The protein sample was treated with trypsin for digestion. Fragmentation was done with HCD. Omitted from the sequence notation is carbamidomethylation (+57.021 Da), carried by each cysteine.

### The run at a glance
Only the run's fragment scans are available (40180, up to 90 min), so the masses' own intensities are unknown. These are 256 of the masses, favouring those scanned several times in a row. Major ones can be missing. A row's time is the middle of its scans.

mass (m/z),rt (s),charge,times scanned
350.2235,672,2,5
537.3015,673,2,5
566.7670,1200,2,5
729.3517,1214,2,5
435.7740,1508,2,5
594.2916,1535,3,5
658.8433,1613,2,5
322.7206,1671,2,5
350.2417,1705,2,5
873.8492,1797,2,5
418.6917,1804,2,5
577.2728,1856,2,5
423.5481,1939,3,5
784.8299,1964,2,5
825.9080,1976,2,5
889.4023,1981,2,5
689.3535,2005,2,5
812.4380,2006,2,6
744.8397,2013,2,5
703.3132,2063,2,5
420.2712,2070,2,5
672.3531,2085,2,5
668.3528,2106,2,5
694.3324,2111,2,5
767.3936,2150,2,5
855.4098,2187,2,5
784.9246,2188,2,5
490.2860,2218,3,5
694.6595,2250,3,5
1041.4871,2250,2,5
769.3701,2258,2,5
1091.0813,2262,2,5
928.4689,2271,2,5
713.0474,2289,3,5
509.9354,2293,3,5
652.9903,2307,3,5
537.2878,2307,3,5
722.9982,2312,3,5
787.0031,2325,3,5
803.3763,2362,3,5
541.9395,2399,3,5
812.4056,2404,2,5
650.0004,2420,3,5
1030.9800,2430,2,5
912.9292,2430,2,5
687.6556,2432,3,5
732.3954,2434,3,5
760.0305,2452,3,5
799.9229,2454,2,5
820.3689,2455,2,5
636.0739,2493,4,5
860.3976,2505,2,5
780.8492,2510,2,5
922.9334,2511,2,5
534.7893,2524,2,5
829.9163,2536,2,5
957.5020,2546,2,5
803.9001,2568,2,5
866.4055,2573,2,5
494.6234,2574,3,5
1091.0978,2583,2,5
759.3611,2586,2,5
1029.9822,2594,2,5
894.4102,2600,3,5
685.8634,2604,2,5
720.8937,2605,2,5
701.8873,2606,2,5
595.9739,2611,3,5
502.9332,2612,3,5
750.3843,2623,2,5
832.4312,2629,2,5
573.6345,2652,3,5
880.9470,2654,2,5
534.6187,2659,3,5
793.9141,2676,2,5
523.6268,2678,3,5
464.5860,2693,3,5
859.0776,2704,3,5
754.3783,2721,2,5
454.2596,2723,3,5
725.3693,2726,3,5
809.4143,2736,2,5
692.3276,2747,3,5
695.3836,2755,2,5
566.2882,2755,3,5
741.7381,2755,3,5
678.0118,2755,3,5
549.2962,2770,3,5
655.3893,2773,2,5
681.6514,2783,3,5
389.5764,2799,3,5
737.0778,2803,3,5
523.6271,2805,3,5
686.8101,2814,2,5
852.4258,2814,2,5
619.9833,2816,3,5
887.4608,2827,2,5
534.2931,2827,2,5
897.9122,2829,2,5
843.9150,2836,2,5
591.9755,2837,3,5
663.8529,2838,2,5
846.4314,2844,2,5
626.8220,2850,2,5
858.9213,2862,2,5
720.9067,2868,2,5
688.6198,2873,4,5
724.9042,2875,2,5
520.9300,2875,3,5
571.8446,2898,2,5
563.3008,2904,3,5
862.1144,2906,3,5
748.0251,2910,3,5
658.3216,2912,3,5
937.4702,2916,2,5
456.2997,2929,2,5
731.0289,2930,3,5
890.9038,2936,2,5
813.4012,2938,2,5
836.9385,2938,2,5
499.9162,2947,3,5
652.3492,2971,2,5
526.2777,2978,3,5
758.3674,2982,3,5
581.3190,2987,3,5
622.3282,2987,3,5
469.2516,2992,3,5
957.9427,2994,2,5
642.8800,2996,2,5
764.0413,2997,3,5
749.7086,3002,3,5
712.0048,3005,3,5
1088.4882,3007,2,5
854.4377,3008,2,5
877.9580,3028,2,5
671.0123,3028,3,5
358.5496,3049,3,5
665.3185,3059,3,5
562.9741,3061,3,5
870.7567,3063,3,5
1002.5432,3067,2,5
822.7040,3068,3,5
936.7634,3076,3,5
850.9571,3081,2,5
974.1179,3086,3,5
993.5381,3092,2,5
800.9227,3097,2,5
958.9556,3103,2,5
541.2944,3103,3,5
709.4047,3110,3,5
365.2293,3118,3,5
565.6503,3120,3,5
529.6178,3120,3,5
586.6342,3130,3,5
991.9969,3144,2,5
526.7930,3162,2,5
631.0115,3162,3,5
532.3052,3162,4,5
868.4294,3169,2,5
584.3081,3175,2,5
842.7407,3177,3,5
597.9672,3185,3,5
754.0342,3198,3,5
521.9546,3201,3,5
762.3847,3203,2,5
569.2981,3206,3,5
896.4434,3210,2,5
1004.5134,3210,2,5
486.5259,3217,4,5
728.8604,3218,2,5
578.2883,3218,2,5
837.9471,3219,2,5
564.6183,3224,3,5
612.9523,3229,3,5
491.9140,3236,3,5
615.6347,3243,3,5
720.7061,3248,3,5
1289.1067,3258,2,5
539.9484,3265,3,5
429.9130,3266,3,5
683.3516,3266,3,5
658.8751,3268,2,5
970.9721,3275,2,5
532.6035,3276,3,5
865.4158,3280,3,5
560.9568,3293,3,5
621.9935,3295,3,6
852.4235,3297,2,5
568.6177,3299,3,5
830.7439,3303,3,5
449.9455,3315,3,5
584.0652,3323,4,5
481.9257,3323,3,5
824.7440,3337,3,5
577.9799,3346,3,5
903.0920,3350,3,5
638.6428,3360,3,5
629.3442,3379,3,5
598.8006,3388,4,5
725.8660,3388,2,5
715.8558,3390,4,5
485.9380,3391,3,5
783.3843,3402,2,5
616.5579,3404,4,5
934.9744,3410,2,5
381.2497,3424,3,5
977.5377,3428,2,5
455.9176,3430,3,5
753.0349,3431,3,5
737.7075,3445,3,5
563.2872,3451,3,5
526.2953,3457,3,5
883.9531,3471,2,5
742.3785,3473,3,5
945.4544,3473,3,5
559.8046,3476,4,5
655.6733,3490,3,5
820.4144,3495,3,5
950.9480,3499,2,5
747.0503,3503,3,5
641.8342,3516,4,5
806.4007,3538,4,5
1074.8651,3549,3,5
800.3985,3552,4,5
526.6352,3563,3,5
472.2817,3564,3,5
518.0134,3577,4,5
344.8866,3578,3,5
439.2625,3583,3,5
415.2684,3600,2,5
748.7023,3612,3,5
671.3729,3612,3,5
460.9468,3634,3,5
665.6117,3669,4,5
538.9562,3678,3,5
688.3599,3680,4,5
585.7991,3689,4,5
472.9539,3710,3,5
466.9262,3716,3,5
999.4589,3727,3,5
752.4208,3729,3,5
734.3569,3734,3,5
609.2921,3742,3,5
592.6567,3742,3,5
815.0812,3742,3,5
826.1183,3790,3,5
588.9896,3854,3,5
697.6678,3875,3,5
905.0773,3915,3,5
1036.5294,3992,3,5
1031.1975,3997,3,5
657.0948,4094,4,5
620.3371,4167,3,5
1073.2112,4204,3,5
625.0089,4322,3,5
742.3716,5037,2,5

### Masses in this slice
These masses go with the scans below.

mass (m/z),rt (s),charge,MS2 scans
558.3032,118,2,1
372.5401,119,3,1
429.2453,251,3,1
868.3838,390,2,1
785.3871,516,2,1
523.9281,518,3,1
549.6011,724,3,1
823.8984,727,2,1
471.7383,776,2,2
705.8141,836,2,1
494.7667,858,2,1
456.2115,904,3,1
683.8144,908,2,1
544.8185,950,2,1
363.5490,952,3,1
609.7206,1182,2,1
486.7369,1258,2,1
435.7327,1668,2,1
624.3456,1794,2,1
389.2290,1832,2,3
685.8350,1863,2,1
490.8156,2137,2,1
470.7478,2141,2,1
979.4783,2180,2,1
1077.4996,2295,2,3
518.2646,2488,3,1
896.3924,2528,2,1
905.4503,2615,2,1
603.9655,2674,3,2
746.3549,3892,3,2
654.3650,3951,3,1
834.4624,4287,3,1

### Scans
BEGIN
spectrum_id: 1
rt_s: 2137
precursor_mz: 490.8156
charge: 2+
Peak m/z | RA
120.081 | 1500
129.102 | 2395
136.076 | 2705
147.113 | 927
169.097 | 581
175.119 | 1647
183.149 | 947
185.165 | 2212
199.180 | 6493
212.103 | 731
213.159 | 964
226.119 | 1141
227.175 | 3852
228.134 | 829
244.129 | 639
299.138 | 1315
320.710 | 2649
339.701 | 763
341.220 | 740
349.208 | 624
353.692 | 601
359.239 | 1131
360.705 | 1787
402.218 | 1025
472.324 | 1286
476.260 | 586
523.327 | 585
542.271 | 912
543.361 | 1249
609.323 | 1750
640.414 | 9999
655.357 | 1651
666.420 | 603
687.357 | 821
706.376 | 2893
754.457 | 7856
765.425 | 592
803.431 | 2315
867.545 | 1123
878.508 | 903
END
Matched peaks: 175.12 = y(1) +R, 359.24 = y(3) +IA, 472.32 = y(4) +I, 543.36 = y(5) +A, 640.41 = y(6) +P, 320.71 = y(6)++, 754.46 = y(7) +N, 867.55 = y(8) +L, 227.18 = b(2) +IL, 341.22 = b(3) +N, 199.18 = a(2), 169.10 = internal-PA, 212.10 = internal-NP, 228.13 = internal-LN
Peptide call: ILNPAIIAR
Confidence: 0.99
Runners-up: none found

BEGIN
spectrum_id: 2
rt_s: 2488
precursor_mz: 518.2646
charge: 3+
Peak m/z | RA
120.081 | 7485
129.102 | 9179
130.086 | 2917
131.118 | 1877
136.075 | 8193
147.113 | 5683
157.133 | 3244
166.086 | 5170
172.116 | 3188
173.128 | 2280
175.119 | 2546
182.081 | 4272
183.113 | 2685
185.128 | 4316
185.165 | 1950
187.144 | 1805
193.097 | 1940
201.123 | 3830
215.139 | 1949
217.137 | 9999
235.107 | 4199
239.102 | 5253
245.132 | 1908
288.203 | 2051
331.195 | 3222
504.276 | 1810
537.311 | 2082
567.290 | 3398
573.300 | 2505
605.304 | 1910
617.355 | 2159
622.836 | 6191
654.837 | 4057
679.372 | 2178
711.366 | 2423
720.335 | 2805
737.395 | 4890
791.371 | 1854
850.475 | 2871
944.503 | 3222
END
Matched peaks: none made
Peptide call: no reliable match

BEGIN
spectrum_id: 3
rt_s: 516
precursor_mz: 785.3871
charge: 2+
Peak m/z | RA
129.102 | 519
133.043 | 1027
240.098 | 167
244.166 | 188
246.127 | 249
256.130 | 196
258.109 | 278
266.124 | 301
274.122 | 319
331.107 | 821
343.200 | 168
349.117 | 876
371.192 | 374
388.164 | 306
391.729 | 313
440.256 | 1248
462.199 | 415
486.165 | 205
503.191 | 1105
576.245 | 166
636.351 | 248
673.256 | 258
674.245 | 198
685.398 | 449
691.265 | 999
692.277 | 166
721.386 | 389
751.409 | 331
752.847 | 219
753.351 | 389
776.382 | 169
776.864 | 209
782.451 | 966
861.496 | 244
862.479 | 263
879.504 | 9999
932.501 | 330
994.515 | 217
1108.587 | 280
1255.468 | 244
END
Matched peaks: 244.17 = y(2) +PK, 685.40 = y(6), 782.45 = y(7) +P, 391.73 = y(7)++, 879.50 = y(8) +P, 440.26 = y(8)++, 349.12 = b(3) +STC, 462.20 = b(4) +L, 576.25 = b(5) +N, 691.27 = b(6) +D, 129.10 = y(1)-H2O, 861.50 = y(8)-H2O, 862.48 = y(8)-NH3, 331.11 = b(3)-H2O, 673.26 = b(6)-H2O, 674.25 = b(6)-NH3, 776.38 = p-H2O++, 246.13 = internal-CL-CO, 274.12 = internal-CL, 388.16 = internal-CLN, 503.19 = internal-CLND, 133.04 = imm. C(cam)
Peptide call: STCLNDPPPSTRPK
Confidence: 0.99
Runners-up: none found

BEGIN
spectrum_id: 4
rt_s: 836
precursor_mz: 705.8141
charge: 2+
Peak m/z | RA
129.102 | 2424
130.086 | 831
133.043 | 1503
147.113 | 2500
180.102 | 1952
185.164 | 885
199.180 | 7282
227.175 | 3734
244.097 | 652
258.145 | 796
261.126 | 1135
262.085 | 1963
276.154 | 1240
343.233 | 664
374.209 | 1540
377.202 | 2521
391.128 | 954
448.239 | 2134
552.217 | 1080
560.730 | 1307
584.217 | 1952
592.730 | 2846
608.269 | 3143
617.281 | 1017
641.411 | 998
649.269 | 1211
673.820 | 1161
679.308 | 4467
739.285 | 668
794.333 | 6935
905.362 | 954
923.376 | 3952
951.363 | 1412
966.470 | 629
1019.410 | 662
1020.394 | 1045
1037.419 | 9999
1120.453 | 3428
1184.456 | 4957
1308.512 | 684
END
Matched peaks: 147.11 = y(1) +K, 276.15 = y(2) +E, 377.20 = y(3) +T, 448.24 = y(4) +A, 608.27 = y(5) +C, 679.31 = y(6) +A, 794.33 = y(7) +D, 923.38 = y(8) +E, 1037.42 = y(9) +N, 1184.46 = y(10) +M[+15.9949], 592.73 = y(10)++, 649.27 = y(11)++ +L, 227.18 = b(2) +LL, 374.21 = b(3) +M[+15.9949], 129.10 = y(1)-H2O, 130.09 = y(1)-NH3, 258.15 = y(2)-H2O, 905.36 = y(8)-H2O, 1019.41 = y(9)-H2O, 1020.39 = y(9)-NH3, 1120.45 = y(10)-CH4SO, 560.73 = y(10)-CH4SO++, 584.22 = y(10)-NH3++, 199.18 = a(2), 673.82 = p-CH4SO++, 261.13 = internal-LM[+15.9949], 262.09 = internal-M[+15.9949]N, 391.13 = internal-M[+15.9949]NE, 133.04 = imm. C(cam)
Peptide call: LLM[+15.9949]NEDACATEK
Confidence: 0.99
Runners-up: none found

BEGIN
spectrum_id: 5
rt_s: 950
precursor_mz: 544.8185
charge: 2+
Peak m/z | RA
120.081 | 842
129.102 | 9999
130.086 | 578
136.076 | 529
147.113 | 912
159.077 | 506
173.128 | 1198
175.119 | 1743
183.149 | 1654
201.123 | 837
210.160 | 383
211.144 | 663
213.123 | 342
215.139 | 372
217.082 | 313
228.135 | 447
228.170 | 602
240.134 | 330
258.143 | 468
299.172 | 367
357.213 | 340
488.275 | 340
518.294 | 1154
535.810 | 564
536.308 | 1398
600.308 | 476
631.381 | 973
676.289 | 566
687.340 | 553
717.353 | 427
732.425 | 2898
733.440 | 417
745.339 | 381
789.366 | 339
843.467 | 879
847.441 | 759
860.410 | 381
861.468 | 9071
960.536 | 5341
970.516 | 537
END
Matched peaks: 175.12 = y(1) +R, 518.29 = y(4) +TLE, 631.38 = y(5) +L, 732.43 = y(6) +T, 861.47 = y(7) +E, 960.54 = y(8) +V, 228.17 = b(2) +KV, 357.21 = b(3) +E, 210.16 = b(2)-H2O, 211.14 = b(2)-NH3, 535.81 = p-H2O++, 536.31 = p-NH3++, 215.14 = internal-TL
Peptide call: KVETLTLER
Confidence: 0.99
Runners-up: none found

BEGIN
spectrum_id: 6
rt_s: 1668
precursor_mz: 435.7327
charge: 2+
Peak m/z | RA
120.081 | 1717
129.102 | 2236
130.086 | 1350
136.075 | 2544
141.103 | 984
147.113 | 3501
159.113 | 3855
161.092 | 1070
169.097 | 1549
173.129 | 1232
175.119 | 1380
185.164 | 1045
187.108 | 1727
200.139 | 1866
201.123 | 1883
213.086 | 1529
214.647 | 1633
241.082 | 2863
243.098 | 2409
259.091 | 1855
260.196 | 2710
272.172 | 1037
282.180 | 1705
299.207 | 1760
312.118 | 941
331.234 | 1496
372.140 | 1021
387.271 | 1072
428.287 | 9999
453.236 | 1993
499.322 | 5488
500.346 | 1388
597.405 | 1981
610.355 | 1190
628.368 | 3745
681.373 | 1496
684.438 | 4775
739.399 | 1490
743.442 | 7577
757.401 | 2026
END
Matched peaks: 147.11 = y(1) +K, 260.20 = y(2) +L, 331.23 = y(3) +A, 428.29 = y(4) +P, 214.65 = y(4)++, 499.32 = y(5) +A, 628.37 = y(6) +E, 757.40 = y(7) +E, 243.10 = b(2) +[+42.0106]-AE, 372.14 = b(3) +E, 129.10 = y(1)-H2O, 130.09 = y(1)-NH3, 610.36 = y(6)-H2O, 739.40 = y(7)-H2O, 141.10 = internal-AP-CO, 169.10 = internal-AP, 241.08 = internal-EE-H2O, 259.09 = internal-EE, 282.18 = internal-PAL
Peptide call: [+42.0106]-AEEAPALK
Confidence: 0.99
Runners-up: none found

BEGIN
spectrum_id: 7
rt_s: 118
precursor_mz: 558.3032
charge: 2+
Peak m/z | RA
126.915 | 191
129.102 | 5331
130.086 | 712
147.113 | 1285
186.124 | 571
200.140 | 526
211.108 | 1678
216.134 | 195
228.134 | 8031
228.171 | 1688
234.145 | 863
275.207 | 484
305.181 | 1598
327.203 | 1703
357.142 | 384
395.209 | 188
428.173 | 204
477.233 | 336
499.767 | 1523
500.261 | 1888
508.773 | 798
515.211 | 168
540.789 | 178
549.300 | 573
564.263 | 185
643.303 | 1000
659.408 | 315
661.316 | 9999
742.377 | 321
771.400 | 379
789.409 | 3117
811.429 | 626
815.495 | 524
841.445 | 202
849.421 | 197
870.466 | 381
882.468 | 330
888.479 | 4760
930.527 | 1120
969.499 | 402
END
Matched peaks: 147.11 = y(1) +K, 234.15 = y(2) +S, 305.18 = y(3) +A, 477.23 = y(5) +GD, 564.26 = y(6) +S, 661.32 = y(7) +P, 789.41 = y(8) +K, 395.21 = y(8)++, 888.48 = y(9) +V, 508.77 = y(10)++ +Q, 228.13 = b(2) +VQ, 327.20 = b(3) +V, 811.43 = b(8), 882.47 = b(9) +A, 969.50 = b(10) +S, 129.10 = y(1)-H2O, 130.09 = y(1)-NH3, 216.13 = y(2)-H2O, 643.30 = y(7)-H2O, 771.40 = y(8)-H2O, 870.47 = y(9)-H2O, 499.77 = y(10)-H2O++, 500.26 = y(10)-NH3++, 211.11 = b(2)-NH3, 200.14 = a(2), 549.30 = p-H2O++, 228.17 = internal-VK, 357.14 = internal-PSGD, 515.21 = internal-PSGDAS
Peptide call: VQVKPSGDASK
Confidence: 0.90
Runners-up: none found

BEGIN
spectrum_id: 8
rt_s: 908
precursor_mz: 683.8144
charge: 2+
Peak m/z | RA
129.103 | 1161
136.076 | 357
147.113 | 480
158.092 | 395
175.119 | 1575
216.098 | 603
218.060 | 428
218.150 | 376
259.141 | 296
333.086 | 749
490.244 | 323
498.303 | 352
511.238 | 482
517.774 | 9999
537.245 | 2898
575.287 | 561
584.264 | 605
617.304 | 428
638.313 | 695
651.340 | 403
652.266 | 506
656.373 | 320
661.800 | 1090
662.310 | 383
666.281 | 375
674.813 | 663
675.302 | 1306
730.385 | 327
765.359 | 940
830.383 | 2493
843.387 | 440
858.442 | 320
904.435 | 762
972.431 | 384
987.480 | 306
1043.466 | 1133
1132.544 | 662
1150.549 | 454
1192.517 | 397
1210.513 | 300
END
Matched peaks: 175.12 = y(1) +R, 537.25 = y(4) +CTT, 652.27 = y(5) +D, 765.36 = y(6) +L, 517.77 = y(8)++ +IR, 575.29 = y(9)++ +D, 218.06 = b(2) +GC, 333.09 = b(3) +D, 830.38 = b(7), 1192.52 = b(10) +CTT, 158.09 = y(1)-NH3, 259.14 = y(2)-NH3, 904.44 = y(7)-NH3, 1132.54 = y(9)-NH3, 584.26 = b(5)-H2O, 674.81 = p-H2O++, 675.30 = p-NH3++, 498.30 = internal-DIRL
Peptide call: GCDIRLDCTTR
Confidence: 0.99
Runners-up: none found

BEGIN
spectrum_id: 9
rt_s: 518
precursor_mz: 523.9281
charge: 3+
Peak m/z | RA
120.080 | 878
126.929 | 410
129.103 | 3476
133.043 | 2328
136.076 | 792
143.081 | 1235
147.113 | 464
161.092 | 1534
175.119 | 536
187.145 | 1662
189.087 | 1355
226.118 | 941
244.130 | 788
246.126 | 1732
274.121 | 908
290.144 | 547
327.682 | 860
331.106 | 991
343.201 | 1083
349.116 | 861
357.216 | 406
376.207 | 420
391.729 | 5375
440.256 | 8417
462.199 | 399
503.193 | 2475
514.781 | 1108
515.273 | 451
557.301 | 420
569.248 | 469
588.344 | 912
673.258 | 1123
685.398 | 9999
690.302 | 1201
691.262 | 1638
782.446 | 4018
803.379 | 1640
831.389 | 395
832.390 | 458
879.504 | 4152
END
The same neutral mass as scan 3, in a different charge state and at about the same time. Shared peaks include that scan's b(3), b(4), b(6), y(6), y(7), y(7)++, y(8) and y(8)++.
Matched peaks: 147.11 = y(1) +K, 588.34 = y(5), 685.40 = y(6) +P, 343.20 = y(6)++, 782.45 = y(7) +P, 391.73 = y(7)++, 879.50 = y(8) +P, 440.26 = y(8)++, 189.09 = b(2) +ST, 349.12 = b(3) +C, 462.20 = b(4) +L, 691.26 = b(6) +ND, 129.10 = y(1)-H2O, 331.11 = b(3)-H2O, 673.26 = b(6)-H2O, 161.09 = a(2), 246.13 = internal-CL-CO, 274.12 = internal-CL, 503.19 = internal-CLND, 133.04 = imm. C(cam)
Peptide call: STCLNDPPPSTRPK
Confidence: 0.99
Runners-up: none found

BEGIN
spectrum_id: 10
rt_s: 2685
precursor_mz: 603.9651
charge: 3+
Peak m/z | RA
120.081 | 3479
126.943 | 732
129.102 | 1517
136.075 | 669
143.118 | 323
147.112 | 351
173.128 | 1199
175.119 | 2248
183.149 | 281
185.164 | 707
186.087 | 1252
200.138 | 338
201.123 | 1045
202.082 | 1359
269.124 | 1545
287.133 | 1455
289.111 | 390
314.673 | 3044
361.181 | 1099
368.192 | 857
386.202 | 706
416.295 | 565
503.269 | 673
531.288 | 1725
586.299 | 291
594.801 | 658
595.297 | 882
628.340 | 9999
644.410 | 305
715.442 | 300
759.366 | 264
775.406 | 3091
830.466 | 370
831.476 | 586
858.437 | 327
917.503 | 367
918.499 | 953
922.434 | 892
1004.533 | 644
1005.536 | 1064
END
Matched peaks: 175.12 = y(1) +R, 361.18 = y(3) +AD, 531.29 = y(5) +GI, 628.34 = y(6) +P, 314.67 = y(6)++, 775.41 = y(7) +F, 922.43 = y(8) +M[+15.9949], 186.09 = b(2) +AN, 287.13 = b(3) +T, 386.20 = b(4) +V, 269.12 = b(3)-H2O, 368.19 = b(4)-H2O, 173.13 = internal-TV-CO, 201.12 = internal-TV, 202.08 = internal-SGG, 289.11 = internal-SGGS, 120.08 = imm. F
Peptide call: ANTVLSGGSTM[+15.9949]FPGIADR
Confidence: 0.99
Runners-up: none found

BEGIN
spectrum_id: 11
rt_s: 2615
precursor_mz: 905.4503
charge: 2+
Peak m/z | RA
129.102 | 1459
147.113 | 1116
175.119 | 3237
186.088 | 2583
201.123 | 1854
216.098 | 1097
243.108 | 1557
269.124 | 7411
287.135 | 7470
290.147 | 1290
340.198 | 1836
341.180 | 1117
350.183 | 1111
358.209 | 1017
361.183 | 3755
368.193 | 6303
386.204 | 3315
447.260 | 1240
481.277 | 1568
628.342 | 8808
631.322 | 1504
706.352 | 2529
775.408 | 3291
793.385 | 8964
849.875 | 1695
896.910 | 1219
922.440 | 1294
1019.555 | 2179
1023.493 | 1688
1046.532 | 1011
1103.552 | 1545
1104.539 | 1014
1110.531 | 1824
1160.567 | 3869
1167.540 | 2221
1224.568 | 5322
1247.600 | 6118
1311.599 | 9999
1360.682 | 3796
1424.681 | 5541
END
Same neutral mass as scan 10, in a different charge state. The peaks in common include that scan's b(2), b(3), b(4), y(1), y(3), y(6), y(7) and y(8).
Matched peaks: 175.12 = y(1) +R, 290.15 = y(2) +D, 361.18 = y(3) +A, 628.34 = y(6) +PGI, 775.41 = y(7) +F, 922.44 = y(8) +M[+15.9949], 1023.49 = y(9) +T, 1110.53 = y(10) +S, 1167.54 = y(11) +G, 1224.57 = y(12) +G, 1311.60 = y(13) +S, 1424.68 = y(14) +L, 186.09 = b(2) +AN, 287.14 = b(3) +T, 386.20 = b(4) +V, 1046.53 = y(10)-CH4SO, 1103.55 = y(11)-CH4SO, 1160.57 = y(12)-CH4SO, 1247.60 = y(13)-CH4SO, 1360.68 = y(14)-CH4SO, 269.12 = b(3)-H2O, 368.19 = b(4)-H2O, 481.28 = b(5)-H2O, 358.21 = a(4), 201.12 = internal-TV, 216.10 = internal-NT
Peptide call: ANTVLSGGSTM[+15.9949]FPGIADR
Confidence: 0.90
Runners-up: none found

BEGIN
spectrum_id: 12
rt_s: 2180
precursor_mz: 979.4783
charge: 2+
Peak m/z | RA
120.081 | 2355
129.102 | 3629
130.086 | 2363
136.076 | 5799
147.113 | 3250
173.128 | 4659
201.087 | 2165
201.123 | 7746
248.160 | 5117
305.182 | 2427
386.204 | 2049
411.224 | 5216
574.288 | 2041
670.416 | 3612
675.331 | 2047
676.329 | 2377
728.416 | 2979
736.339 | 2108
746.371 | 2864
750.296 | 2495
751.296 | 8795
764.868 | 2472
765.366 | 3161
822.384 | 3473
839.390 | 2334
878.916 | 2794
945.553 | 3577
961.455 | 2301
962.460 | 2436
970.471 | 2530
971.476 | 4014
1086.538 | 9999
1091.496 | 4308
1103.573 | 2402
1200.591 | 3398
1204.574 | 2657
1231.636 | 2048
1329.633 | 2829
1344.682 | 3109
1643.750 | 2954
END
Matched peaks: 147.11 = y(1) +K, 248.16 = y(2) +T, 411.22 = y(3) +Y, 574.29 = y(4) +Y, 675.33 = y(5) +T, 746.37 = y(6) +A, 1086.54 = y(9) +PKD, 1200.59 = y(10) +N, 1329.63 = y(11) +E, 764.87 = y(13)++ +AQ, 1643.75 = y(14) +D, 822.38 = y(14)++, 878.92 = y(15)++ +I, 201.12 = b(2) +SL, 129.10 = y(1)-H2O, 130.09 = y(1)-NH3, 971.48 = y(8)-H2O, 765.37 = b(14)-NH3++, 173.13 = a(2), 970.47 = p-NH3++, 676.33 = internal-PKDATY, 136.08 = imm. Y
Peptide call: SLIDAQENPKDATYYTK via the M+1 peak
Confidence: 0.90
Runners-up: none found

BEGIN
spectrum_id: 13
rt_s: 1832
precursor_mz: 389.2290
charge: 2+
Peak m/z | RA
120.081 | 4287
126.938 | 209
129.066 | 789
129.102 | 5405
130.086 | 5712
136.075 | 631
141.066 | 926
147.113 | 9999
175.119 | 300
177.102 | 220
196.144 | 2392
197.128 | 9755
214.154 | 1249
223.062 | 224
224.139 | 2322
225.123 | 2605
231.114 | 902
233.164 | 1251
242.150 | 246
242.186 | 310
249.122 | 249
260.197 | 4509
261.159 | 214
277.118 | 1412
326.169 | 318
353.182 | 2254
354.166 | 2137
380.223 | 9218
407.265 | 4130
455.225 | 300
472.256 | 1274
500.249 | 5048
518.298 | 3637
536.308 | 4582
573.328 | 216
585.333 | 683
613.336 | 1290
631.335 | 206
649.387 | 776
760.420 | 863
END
Matched peaks: none made
Peptide call: no confident match

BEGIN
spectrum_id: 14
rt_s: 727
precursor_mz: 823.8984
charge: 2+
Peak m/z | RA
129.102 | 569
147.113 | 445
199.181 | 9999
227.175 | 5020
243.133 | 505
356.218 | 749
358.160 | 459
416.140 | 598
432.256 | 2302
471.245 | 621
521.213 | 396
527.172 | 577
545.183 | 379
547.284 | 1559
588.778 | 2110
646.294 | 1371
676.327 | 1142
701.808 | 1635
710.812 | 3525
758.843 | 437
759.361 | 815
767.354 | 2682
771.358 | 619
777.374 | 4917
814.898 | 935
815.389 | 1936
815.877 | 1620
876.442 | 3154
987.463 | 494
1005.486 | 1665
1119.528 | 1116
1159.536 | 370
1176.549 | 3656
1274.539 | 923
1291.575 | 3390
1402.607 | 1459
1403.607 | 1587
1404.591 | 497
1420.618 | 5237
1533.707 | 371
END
Matched peaks: 147.11 = y(1) +K, 432.26 = y(3) +RE, 547.28 = y(4) +D, 676.33 = y(5) +E, 777.37 = y(6) +T, 876.44 = y(7) +V, 1005.49 = y(8) +E, 1119.53 = y(9) +N, 1176.55 = y(10) +G, 588.78 = y(10)++, 1291.58 = y(11) +D, 646.29 = y(11)++, 1420.62 = y(12) +E, 710.81 = y(12)++, 1533.71 = y(13) +I, 767.35 = y(13)++, 227.18 = b(2) +II, 356.22 = b(3) +E, 471.25 = b(4) +D, 771.36 = b(7) +GNE, 129.10 = y(1)-H2O, 759.36 = y(6)-H2O, 1274.54 = y(11)-NH3, 1402.61 = y(12)-H2O, 701.81 = y(12)-H2O++, 758.84 = y(13)-NH3++, 199.18 = a(2), 814.90 = p-H2O++, 815.39 = p-NH3++, 243.13 = internal-IE, 358.16 = internal-IED, 416.14 = internal-EDGN, 1403.61 = y(12)-H2O iso1
Peptide call: IIEDGNEVTEDREK
Confidence: 0.99
Runners-up: none found

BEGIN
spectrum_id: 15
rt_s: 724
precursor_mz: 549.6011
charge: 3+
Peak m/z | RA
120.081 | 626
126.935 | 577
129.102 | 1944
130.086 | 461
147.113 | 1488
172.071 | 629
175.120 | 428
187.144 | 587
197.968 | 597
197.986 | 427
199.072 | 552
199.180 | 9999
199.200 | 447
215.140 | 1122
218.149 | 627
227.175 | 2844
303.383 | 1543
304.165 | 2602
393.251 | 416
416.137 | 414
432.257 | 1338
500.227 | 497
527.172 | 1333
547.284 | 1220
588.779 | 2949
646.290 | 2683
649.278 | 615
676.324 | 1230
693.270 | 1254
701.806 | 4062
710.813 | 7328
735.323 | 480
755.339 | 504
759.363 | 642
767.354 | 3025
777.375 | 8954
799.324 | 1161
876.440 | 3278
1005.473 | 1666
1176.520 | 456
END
The same neutral mass as scan 14, in a different charge state and at about the same time. Recurring here: that scan's y(5), y(6), y(7), y(8), y(10)++, y(11)++, y(12)++ and y(13)++.
Matched peaks: 147.11 = y(1) +K, 432.26 = y(3) +RE, 547.28 = y(4) +D, 676.32 = y(5) +E, 777.38 = y(6) +T, 876.44 = y(7) +V, 1005.47 = y(8) +E, 588.78 = y(10)++ +GN, 646.29 = y(11)++ +D, 710.81 = y(12)++ +E, 767.35 = y(13)++ +I, 227.18 = b(2) +II, 129.10 = y(1)-H2O, 130.09 = y(1)-NH3, 759.36 = y(6)-H2O, 701.81 = y(12)-H2O++, 199.18 = a(2), 172.07 = internal-GN
Peptide call: IIEDGNEVTEDREK
Confidence: 0.99
Runners-up: none found

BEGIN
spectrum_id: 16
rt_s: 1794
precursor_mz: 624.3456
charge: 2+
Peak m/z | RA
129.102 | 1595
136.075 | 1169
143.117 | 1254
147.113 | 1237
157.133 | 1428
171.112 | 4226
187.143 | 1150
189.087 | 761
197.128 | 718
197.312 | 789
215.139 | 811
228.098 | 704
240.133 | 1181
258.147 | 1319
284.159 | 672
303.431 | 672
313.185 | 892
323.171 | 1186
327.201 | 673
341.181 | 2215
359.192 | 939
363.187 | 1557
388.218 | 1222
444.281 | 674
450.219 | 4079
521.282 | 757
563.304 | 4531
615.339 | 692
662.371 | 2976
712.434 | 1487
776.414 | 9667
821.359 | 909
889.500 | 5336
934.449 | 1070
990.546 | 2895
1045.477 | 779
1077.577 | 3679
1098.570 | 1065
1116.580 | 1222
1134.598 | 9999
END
Matched peaks: 147.11 = y(1) +K, 363.19 = y(3) +SE, 450.22 = y(4) +S, 563.30 = y(5) +L, 662.37 = y(6) +V, 776.41 = y(7) +N, 889.50 = y(8) +I, 990.55 = y(9) +T, 1077.58 = y(10) +S, 1134.60 = y(11) +G, 171.11 = b(2) +IG, 258.15 = b(3) +S, 359.19 = b(4) +T, 129.10 = y(1)-H2O, 1116.58 = y(11)-H2O, 240.13 = b(3)-H2O, 341.18 = b(4)-H2O, 143.12 = a(2), 615.34 = p-H2O++, 187.14 = internal-TI-CO, 189.09 = internal-ST, 197.13 = internal-TI-H2O, 215.14 = internal-TI, 327.20 = internal-INV
Peptide call: IGSTINVLSSEK
Confidence: 0.98
Runners-up: none found

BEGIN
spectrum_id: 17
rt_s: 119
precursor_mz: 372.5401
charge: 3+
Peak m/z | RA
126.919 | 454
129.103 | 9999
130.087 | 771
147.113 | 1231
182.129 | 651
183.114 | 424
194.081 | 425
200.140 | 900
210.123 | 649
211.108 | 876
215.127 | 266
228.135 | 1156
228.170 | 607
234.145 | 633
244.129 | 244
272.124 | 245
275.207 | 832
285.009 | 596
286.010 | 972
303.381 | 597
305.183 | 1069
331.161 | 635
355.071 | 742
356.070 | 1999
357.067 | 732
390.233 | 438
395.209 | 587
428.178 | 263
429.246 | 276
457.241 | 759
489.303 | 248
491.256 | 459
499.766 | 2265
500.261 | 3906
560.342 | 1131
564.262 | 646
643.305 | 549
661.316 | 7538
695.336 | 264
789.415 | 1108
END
The same neutral mass as scan 7, in a different charge state and at about the same time. The peaks in common include that scan's b(2), y(1), y(2), y(3), y(6), y(7), y(8) and y(8)++.
Matched peaks: 147.11 = y(1) +K, 234.15 = y(2) +S, 305.18 = y(3) +A, 564.26 = y(6) +SGD, 661.32 = y(7) +P, 331.16 = y(7)++, 789.42 = y(8) +K, 395.21 = y(8)++, 228.14 = b(2) +VQ, 129.10 = y(1)-H2O, 130.09 = y(1)-NH3, 643.31 = y(7)-H2O, 499.77 = y(10)-H2O++, 500.26 = y(10)-NH3++, 210.12 = b(2)-H2O, 211.11 = b(2)-NH3, 200.14 = a(2), 228.17 = internal-VK, 428.18 = internal-PSGDA
Peptide call: VQVKPSGDASK
Confidence: 0.99
Runners-up: none found

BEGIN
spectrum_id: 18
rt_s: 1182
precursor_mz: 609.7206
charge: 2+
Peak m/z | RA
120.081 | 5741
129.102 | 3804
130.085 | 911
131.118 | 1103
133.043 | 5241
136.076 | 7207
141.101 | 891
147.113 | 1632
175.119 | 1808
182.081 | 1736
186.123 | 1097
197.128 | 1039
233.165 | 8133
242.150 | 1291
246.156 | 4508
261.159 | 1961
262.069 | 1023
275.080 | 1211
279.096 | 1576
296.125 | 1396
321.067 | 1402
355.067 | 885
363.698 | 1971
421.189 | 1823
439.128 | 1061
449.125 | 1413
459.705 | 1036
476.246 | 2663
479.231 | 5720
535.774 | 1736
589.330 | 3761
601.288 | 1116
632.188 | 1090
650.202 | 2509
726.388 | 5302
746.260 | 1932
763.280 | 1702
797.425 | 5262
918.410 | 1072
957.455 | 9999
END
Matched peaks: 182.08 = y(1) +Y, 296.13 = y(2) +N, 321.07 = b(2) +CC, 449.13 = b(3) +Q, 650.20 = b(5) +SN, 763.28 = b(6) +L, 279.10 = y(2)-NH3, 439.13 = y(3)-NH3, 632.19 = b(5)-H2O, 746.26 = b(6)-NH3, 133.04 = a(1), 136.08 = imm. Y
Peptide call: CCQSNLCNY
Confidence: 0.95
Runners-up: none found

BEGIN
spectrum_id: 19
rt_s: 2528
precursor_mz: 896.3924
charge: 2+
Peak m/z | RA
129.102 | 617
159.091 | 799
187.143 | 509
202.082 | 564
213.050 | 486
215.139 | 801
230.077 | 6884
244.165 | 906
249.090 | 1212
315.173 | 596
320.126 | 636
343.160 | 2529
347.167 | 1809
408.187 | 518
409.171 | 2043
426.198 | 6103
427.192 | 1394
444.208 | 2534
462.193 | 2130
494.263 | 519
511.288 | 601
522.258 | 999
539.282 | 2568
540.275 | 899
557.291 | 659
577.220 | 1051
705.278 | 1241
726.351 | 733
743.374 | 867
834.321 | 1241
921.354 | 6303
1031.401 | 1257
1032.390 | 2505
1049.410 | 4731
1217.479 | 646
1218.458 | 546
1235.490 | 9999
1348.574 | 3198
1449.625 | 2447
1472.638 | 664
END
Matched peaks: 347.17 = y(3) +RDG, 462.19 = y(4) +D, 577.22 = y(5) +D, 705.28 = y(6) +Q, 834.32 = y(7) +E, 921.35 = y(8) +S, 1049.41 = y(9) +Q, 1235.49 = y(10) +W, 1348.57 = y(11) +L, 1449.63 = y(12) +T, 230.08 = b(2) +DN, 343.16 = b(3) +L, 444.21 = b(4) +T, 557.29 = b(5) +L, 743.37 = b(6) +W, 1031.40 = y(9)-H2O, 1032.39 = y(9)-NH3, 1217.48 = y(10)-H2O, 1218.46 = y(10)-NH3, 213.05 = b(2)-NH3, 426.20 = b(4)-H2O, 539.28 = b(5)-H2O, 726.35 = b(6)-NH3, 202.08 = a(2), 187.14 = internal-LT-CO, 215.14 = internal-LT, 159.09 = imm. W
Peptide call: DNLTLWQSEQDDRDG
Confidence: 0.99
Runners-up: none found

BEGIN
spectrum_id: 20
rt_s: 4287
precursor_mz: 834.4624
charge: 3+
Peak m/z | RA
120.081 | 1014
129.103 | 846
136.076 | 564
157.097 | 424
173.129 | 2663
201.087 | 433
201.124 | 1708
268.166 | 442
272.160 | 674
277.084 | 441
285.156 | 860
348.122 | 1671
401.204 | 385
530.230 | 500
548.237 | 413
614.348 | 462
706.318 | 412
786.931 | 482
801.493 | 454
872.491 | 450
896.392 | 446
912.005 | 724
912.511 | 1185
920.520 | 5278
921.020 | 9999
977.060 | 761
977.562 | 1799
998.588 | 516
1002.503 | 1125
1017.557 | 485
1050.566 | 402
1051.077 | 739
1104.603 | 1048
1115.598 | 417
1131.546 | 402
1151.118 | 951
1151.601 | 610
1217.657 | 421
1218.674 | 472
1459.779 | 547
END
Matched peaks: 801.49 = y(7), 1017.56 = y(9) +SE, 1104.60 = y(10) +S, 1459.78 = y(13) +NQL, 786.93 = y(14)++ +L, 920.52 = y(17)++ +PGI, 977.06 = y(18)++ +L, 1050.57 = y(19)++ +M[+15.9949], 201.12 = b(2) +SI, 272.16 = b(3) +A, 401.20 = b(4) +E, 548.24 = b(5) +M[+15.9949], 129.10 = y(1)-H2O, 912.51 = y(8)-H2O, 912.01 = y(17)-NH3++, 530.23 = b(5)-H2O, 977.56 = b(10)-CH4SO, 173.13 = a(2), 201.09 = internal-AE, 268.17 = internal-LPG, 277.08 = internal-EM[+15.9949], 348.12 = internal-AEM[+15.9949], 921.02 = y(17)++ iso1
Peptide call: SIAEM[+15.9949]LPGILNQLSSEGLTNLRK via the M+1 peak
Confidence: 0.85
Runners-up: none found

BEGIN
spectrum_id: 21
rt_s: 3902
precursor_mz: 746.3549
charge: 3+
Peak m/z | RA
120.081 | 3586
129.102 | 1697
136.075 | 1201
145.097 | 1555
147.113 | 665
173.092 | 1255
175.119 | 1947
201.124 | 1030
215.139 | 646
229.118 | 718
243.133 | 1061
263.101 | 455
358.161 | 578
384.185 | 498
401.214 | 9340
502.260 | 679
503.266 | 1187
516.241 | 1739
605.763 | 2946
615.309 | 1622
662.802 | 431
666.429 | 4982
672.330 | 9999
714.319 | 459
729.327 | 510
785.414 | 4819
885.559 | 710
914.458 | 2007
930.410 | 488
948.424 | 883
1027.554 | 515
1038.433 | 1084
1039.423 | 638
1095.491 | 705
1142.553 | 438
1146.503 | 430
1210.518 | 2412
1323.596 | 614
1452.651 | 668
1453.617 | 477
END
Matched peaks: 175.12 = y(1) +R, 401.21 = y(3) +PE, 516.24 = y(4) +D, 615.31 = y(5) +V, 672.33 = y(6) +G, 785.41 = y(7) +L, 914.46 = y(8) +E, 173.09 = b(2) +TA, 1095.49 = b(10), 1210.52 = b(11) +D, 605.76 = b(11)++, 1323.60 = b(12) +L, 1452.65 = b(13) +E, 384.19 = y(3)-NH3, 145.10 = a(2), 201.12 = internal-DL-CO, 215.14 = internal-LE-CO, 229.12 = internal-DL, 243.13 = internal-LE, 358.16 = internal-DLE, 136.08 = imm. Y
Peptide call: TAGTMHIGYYDLELGVDPER
Confidence: 0.99
Runners-up: none found

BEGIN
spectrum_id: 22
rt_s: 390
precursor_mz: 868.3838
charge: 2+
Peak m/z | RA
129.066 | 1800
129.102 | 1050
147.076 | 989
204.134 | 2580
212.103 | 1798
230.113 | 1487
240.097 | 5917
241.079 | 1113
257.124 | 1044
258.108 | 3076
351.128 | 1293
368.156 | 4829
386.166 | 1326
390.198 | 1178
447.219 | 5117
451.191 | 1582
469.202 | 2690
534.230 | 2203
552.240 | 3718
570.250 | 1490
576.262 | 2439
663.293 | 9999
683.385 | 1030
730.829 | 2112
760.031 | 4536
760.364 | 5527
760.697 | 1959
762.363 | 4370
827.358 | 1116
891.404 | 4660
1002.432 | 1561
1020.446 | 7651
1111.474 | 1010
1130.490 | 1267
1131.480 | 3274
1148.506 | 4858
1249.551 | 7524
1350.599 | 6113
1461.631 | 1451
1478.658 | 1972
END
Matched peaks: 204.13 = y(2) +GK, 390.20 = y(4) +GE, 447.22 = y(5) +G, 576.26 = y(6) +E, 663.29 = y(7) +S, 762.36 = y(8) +V, 891.40 = y(9) +E, 1020.45 = y(10) +E, 1148.51 = y(11) +Q, 1249.55 = y(12) +T, 1350.60 = y(13) +T, 1478.66 = y(14) +Q, 258.11 = b(2) +EQ, 386.17 = b(3) +Q, 129.10 = y(1)-H2O, 1002.43 = y(10)-H2O, 1130.49 = y(11)-H2O, 1131.48 = y(11)-NH3, 1461.63 = y(14)-NH3, 730.83 = y(14)-H2O++, 240.10 = b(2)-H2O, 241.08 = b(2)-NH3, 368.16 = b(3)-H2O, 469.20 = b(4)-H2O, 570.25 = b(5)-H2O, 827.36 = b(7)-H2O, 230.11 = a(2), 257.12 = internal-QQ
Peptide call: EQQTTQEEVSEGGEGK
Confidence: 0.99
Runners-up: none found

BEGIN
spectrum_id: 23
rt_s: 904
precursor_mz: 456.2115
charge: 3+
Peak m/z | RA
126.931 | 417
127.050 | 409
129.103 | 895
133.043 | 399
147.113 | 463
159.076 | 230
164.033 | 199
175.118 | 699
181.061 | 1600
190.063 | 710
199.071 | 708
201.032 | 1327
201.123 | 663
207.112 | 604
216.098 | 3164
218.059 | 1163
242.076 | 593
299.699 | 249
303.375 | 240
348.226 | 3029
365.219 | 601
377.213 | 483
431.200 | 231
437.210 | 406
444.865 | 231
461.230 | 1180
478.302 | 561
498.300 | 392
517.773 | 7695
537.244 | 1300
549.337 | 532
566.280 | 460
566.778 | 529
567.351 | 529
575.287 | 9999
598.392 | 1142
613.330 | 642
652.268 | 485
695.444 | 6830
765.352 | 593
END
Same neutral mass as scan 8, in a different charge state and at about the same time. Recurring here: scan 8's b(2), y(1), y(4), y(5), y(6), y(8)++ and y(9)++.
Matched peaks: 175.12 = y(1) +R, 377.21 = y(3) +TT, 537.24 = y(4) +C, 652.27 = y(5) +D, 765.35 = y(6) +L, 461.23 = y(7)++ +R, 517.77 = y(8)++ +I, 575.29 = y(9)++ +D, 218.06 = b(2) +GC, 566.28 = y(9)-H2O++, 566.78 = y(9)-NH3++, 190.06 = a(2), 498.30 = internal-DIRL, 133.04 = imm. C(cam)
Peptide call: GCDIRLDCTTR
Confidence: 0.99
Runners-up: none found

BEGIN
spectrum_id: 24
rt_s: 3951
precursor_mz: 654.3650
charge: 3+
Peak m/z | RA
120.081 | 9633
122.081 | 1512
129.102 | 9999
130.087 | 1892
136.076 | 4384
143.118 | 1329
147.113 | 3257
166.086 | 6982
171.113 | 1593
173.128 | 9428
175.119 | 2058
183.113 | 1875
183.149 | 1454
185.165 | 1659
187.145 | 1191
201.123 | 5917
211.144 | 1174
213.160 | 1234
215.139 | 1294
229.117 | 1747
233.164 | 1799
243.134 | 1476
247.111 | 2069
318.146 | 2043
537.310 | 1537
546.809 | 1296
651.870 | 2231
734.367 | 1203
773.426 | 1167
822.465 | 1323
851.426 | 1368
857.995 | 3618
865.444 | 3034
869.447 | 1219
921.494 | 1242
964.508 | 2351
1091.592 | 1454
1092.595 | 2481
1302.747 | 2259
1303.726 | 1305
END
Matched peaks: 147.11 = y(1) +K, 865.44 = y(7), 964.51 = y(8) +V, 1092.60 = y(9) +K, 546.81 = y(9)++, 1302.75 = y(11) +PL, 651.87 = y(11)++, 822.47 = y(14)++ +VLE, 858.00 = y(15)++ +A, 247.11 = b(2) +VM[+15.9949], 318.15 = b(3) +A, 129.10 = y(1)-H2O, 130.09 = y(1)-NH3, 183.11 = b(2)-CH4SO, 120.08 = imm. F
Peptide call: VM[+15.9949]AVLEPLKVTIQNFDK
Confidence: 0.90
Runners-up: none found

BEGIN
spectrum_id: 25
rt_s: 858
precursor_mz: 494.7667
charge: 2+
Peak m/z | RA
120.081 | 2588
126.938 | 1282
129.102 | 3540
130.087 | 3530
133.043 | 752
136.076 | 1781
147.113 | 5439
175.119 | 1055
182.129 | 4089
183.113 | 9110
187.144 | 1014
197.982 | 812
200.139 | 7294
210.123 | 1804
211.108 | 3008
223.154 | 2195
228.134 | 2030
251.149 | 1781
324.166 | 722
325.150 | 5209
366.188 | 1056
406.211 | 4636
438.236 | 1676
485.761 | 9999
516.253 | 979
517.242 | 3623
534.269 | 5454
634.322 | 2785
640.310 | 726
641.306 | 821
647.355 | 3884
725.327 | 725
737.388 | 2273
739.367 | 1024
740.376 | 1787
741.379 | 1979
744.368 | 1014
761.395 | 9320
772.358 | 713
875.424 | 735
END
Matched peaks: 147.11 = y(1) +K, 406.21 = y(3) +CV, 534.27 = y(4) +Q, 647.36 = y(5) +L, 761.40 = y(6) +N, 228.13 = b(2) +QV, 129.10 = y(1)-H2O, 130.09 = y(1)-NH3, 517.24 = y(4)-NH3, 744.37 = y(6)-NH3, 210.12 = b(2)-H2O, 211.11 = b(2)-NH3, 324.17 = b(3)-H2O, 325.15 = b(3)-NH3, 438.24 = b(4)-NH3, 200.14 = a(2), 485.76 = p-H2O++, 133.04 = imm. C(cam)
Peptide call: QVNLQCVK
Confidence: 0.99
Runners-up: none found

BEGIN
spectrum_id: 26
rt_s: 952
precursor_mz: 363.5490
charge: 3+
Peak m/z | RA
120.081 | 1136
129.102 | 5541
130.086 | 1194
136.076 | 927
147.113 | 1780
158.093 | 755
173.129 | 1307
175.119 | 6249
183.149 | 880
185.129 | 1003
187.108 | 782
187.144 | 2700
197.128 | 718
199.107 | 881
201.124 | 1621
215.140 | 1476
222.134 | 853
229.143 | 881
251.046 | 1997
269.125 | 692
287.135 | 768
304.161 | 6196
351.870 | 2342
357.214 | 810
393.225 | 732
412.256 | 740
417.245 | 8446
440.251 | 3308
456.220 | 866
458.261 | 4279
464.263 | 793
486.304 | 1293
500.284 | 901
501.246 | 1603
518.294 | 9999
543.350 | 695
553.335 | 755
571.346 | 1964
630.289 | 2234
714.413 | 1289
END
Same neutral mass as scan 5, at another charge and at about the same time. The peaks in common include that scan's b(3), y(1) and y(4).
Matched peaks: 175.12 = y(1) +R, 304.16 = y(2) +E, 417.25 = y(3) +L, 518.29 = y(4) +T, 357.21 = b(3) +KVE, 458.26 = b(4) +T, 571.35 = b(5) +L, 158.09 = y(1)-NH3, 287.14 = y(2)-NH3, 500.28 = y(4)-H2O, 714.41 = y(6)-H2O, 440.25 = b(4)-H2O, 553.34 = b(5)-H2O, 543.35 = a(5), 187.14 = internal-TL-CO, 197.13 = internal-TL-H2O, 215.14 = internal-TL
Peptide call: KVETLTLER
Confidence: 0.99
Runners-up: none found

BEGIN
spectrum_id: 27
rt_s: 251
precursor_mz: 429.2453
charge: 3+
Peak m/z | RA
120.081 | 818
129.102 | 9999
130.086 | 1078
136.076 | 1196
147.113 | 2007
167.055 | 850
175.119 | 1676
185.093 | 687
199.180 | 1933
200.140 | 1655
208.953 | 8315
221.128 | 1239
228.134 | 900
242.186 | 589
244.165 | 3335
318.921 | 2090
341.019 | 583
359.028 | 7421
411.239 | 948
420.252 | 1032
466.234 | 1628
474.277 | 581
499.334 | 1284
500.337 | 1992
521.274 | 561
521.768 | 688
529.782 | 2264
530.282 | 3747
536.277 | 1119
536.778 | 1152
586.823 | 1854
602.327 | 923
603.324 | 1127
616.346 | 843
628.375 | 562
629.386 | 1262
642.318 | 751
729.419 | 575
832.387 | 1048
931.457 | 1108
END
Matched peaks: 147.11 = y(1) +K, 474.28 = y(4) +GRN, 603.32 = y(5) +E, 832.39 = y(7) +ND, 931.46 = y(8) +V, 466.23 = y(8)++, 530.28 = y(9)++ +K, 586.82 = y(10)++ +L, 129.10 = y(1)-H2O, 130.09 = y(1)-NH3, 521.27 = y(9)-H2O++, 521.77 = y(9)-NH3++, 199.18 = a(2)
Peptide call: LLKVNDEGRNK
Confidence: 0.99
Runners-up: none found

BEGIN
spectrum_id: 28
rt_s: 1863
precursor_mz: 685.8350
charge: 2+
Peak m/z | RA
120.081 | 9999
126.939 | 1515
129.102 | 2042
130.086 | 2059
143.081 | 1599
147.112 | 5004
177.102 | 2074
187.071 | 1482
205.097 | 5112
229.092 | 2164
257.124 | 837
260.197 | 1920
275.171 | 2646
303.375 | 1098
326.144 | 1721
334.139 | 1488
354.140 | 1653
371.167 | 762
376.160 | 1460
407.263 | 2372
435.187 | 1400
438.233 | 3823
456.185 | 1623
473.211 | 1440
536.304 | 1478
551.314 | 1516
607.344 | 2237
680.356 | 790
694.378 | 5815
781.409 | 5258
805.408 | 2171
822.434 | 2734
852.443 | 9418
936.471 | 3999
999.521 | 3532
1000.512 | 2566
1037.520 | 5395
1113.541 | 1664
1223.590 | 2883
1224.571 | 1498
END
Matched peaks: 147.11 = y(1) +K, 260.20 = y(2) +L, 407.26 = y(3) +F, 536.30 = y(4) +E, 607.34 = y(5) +A, 694.38 = y(6) +S, 822.43 = y(7) +Q, 936.47 = y(8) +N, 1037.52 = y(9) +T, 1223.59 = y(11) +GE, 205.10 = b(2) +FG, 334.14 = b(3) +E, 435.19 = b(4) +T, 129.10 = y(1)-H2O, 130.09 = y(1)-NH3, 805.41 = y(7)-NH3, 177.10 = a(2), 187.07 = internal-GE, 120.08 = imm. F
Peptide call: FGETNQSAEFLK
Confidence: 0.99
Runners-up: none found

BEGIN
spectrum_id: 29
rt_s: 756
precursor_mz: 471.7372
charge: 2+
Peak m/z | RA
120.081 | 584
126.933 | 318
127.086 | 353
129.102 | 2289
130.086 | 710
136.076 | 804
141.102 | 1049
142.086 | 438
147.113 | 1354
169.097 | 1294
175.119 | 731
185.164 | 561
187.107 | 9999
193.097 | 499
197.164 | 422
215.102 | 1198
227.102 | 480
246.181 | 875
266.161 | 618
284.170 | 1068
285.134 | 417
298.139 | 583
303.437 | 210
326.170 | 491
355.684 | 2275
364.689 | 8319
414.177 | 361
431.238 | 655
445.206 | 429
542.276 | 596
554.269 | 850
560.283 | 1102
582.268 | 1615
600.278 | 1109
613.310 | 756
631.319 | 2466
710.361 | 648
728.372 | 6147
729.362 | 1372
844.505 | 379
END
Matched peaks: 147.11 = y(1) +K, 284.17 = y(2) +H, 431.24 = y(3) +F, 560.28 = y(4) +E, 631.32 = y(5) +A, 728.37 = y(6) +P, 364.69 = y(6)++, 215.10 = b(2) +DV, 129.10 = y(1)-H2O, 130.09 = y(1)-NH3, 266.16 = y(2)-H2O, 542.28 = y(4)-H2O, 613.31 = y(5)-H2O, 710.36 = y(6)-H2O, 355.68 = y(6)-H2O++, 187.11 = a(2), 141.10 = internal-PA-CO, 169.10 = internal-PA, 285.13 = internal-FH, 298.14 = internal-PAE, 414.18 = internal-EFH, 445.21 = internal-PAEF, 582.27 = internal-PAEFH, 120.08 = imm. F
Peptide call: DVPAEFHK
Confidence: 0.98
Runners-up: none found

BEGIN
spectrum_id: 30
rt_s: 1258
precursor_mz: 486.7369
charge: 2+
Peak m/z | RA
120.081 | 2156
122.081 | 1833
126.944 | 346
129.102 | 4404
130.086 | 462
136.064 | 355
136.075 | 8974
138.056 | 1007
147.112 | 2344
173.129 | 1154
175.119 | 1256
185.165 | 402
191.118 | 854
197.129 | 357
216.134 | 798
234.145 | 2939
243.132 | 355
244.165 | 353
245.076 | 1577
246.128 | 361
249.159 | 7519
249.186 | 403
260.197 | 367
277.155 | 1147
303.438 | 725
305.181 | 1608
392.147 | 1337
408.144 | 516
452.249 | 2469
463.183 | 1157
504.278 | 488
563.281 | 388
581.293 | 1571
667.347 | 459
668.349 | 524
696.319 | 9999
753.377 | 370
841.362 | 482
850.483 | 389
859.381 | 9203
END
Matched peaks: 147.11 = y(1) +K, 234.15 = y(2) +S, 305.18 = y(3) +A, 452.25 = y(4) +F, 581.29 = y(5) +E, 696.32 = y(6) +D, 859.38 = y(7) +Y, 277.16 = b(2) +IY, 129.10 = y(1)-H2O, 130.09 = y(1)-NH3, 216.13 = y(2)-H2O, 563.28 = y(5)-H2O, 249.16 = a(2), 245.08 = internal-DE, 392.15 = internal-DEF, 463.18 = internal-DEFA, 120.08 = imm. F, 136.08 = imm. Y
Peptide call: IYDEFASK
Confidence: 0.99
Runners-up: none found

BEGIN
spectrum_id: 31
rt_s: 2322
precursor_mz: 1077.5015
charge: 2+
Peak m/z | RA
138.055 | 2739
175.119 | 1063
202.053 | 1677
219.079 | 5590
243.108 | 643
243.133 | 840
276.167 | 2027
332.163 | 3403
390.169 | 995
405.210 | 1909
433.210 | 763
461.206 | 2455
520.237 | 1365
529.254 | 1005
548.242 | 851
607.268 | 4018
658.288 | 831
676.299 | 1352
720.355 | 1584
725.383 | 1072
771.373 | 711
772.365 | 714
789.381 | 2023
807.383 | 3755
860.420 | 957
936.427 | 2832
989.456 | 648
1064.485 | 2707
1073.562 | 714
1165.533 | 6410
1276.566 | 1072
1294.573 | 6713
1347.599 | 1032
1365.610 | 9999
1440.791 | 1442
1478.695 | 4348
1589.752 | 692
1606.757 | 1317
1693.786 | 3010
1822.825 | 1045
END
Matched peaks: 175.12 = y(1) +R, 276.17 = y(2) +T, 405.21 = y(3) +E, 520.24 = y(4) +D, 607.27 = y(5) +S, 720.36 = y(6) +L, 807.38 = y(7) +S, 936.43 = y(8) +E, 1064.49 = y(9) +Q, 1165.53 = y(10) +T, 1294.57 = y(11) +E, 1365.61 = y(12) +A, 1478.70 = y(13) +L, 1606.76 = y(14) +Q, 1693.79 = y(15) +S, 1822.83 = y(16) +E, 219.08 = b(2) +AM[+15.9949], 332.16 = b(3) +L, 461.21 = b(4) +E, 548.24 = b(5) +S, 676.30 = b(6) +Q, 789.38 = b(7) +L, 860.42 = b(8) +A, 989.46 = b(9) +E, 1347.60 = b(12) +TQE, 1276.57 = y(11)-H2O, 658.29 = b(6)-H2O, 725.38 = b(7)-CH4SO, 771.37 = b(7)-H2O, 433.21 = a(4), 243.13 = internal-LE, 390.17 = internal-M[+15.9949]LE
Peptide call: AM[+15.9949]LESQLAETQESLSDETR
Confidence: 0.99
Runners-up: none found

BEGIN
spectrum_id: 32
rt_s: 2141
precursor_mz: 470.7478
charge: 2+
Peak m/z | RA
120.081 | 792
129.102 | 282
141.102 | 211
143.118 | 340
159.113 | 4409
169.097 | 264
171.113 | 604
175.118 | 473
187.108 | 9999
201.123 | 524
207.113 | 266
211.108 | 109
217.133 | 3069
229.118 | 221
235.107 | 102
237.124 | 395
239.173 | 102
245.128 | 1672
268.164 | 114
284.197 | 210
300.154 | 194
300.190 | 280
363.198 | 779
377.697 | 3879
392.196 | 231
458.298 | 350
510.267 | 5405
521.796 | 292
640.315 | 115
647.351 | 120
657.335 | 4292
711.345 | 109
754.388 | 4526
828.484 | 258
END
Matched peaks: 175.12 = y(1) +R, 363.20 = y(3) +ST, 510.27 = y(4) +F, 657.34 = y(5) +F, 754.39 = y(6) +P, 377.70 = y(6)++, 187.11 = b(2) +SV, 169.10 = b(2)-H2O, 159.11 = a(2), 207.11 = internal-FS-CO, 217.13 = internal-PF-CO, 235.11 = internal-FS, 245.13 = internal-PF, 392.20 = internal-PFF, 120.08 = imm. F
Peptide call: SVPFFSTR
Confidence: 0.99
Runners-up: none found

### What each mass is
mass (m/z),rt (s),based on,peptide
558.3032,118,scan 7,VQVKPSGDASK
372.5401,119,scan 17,VQVKPSGDASK
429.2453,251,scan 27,LLKVNDEGRNK
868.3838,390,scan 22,EQQTTQEEVSEGGEGK
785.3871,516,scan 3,STCLNDPPPSTRPK
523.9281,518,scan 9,STCLNDPPPSTRPK
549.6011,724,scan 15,IIEDGNEVTEDREK
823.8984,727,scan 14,IIEDGNEVTEDREK
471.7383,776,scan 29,DVPAEFHK
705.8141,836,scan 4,LLM[+15.9949]NEDACATEK
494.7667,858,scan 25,QVNLQCVK
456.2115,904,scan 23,GCDIRLDCTTR
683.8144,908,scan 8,GCDIRLDCTTR
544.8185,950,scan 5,KVETLTLER
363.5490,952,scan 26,KVETLTLER
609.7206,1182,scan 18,CCQSNLCNY
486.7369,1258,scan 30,IYDEFASK
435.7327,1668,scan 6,[+42.0106]-AEEAPALK
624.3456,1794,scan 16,IGSTINVLSSEK
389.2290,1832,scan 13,not assigned
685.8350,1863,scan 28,FGETNQSAEFLK
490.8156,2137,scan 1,ILNPAIIAR
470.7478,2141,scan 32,SVPFFSTR
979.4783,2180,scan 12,SLIDAQENPKDATYYTK via the M+1 peak
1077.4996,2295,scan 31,AM[+15.9949]LESQLAETQESLSDETR
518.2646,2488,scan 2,not assigned
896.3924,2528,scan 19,DNLTLWQSEQDDRDG
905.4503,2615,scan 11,ANTVLSGGSTM[+15.9949]FPGIADR
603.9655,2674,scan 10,ANTVLSGGSTM[+15.9949]FPGIADR
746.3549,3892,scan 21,TAGTMHIGYYDLELGVDPER
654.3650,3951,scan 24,VM[+15.9949]AVLEPLKVTIQNFDK
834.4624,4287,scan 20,SIAEM[+15.9949]LPGILNQLSSEGLTNLRK via the M+1 peak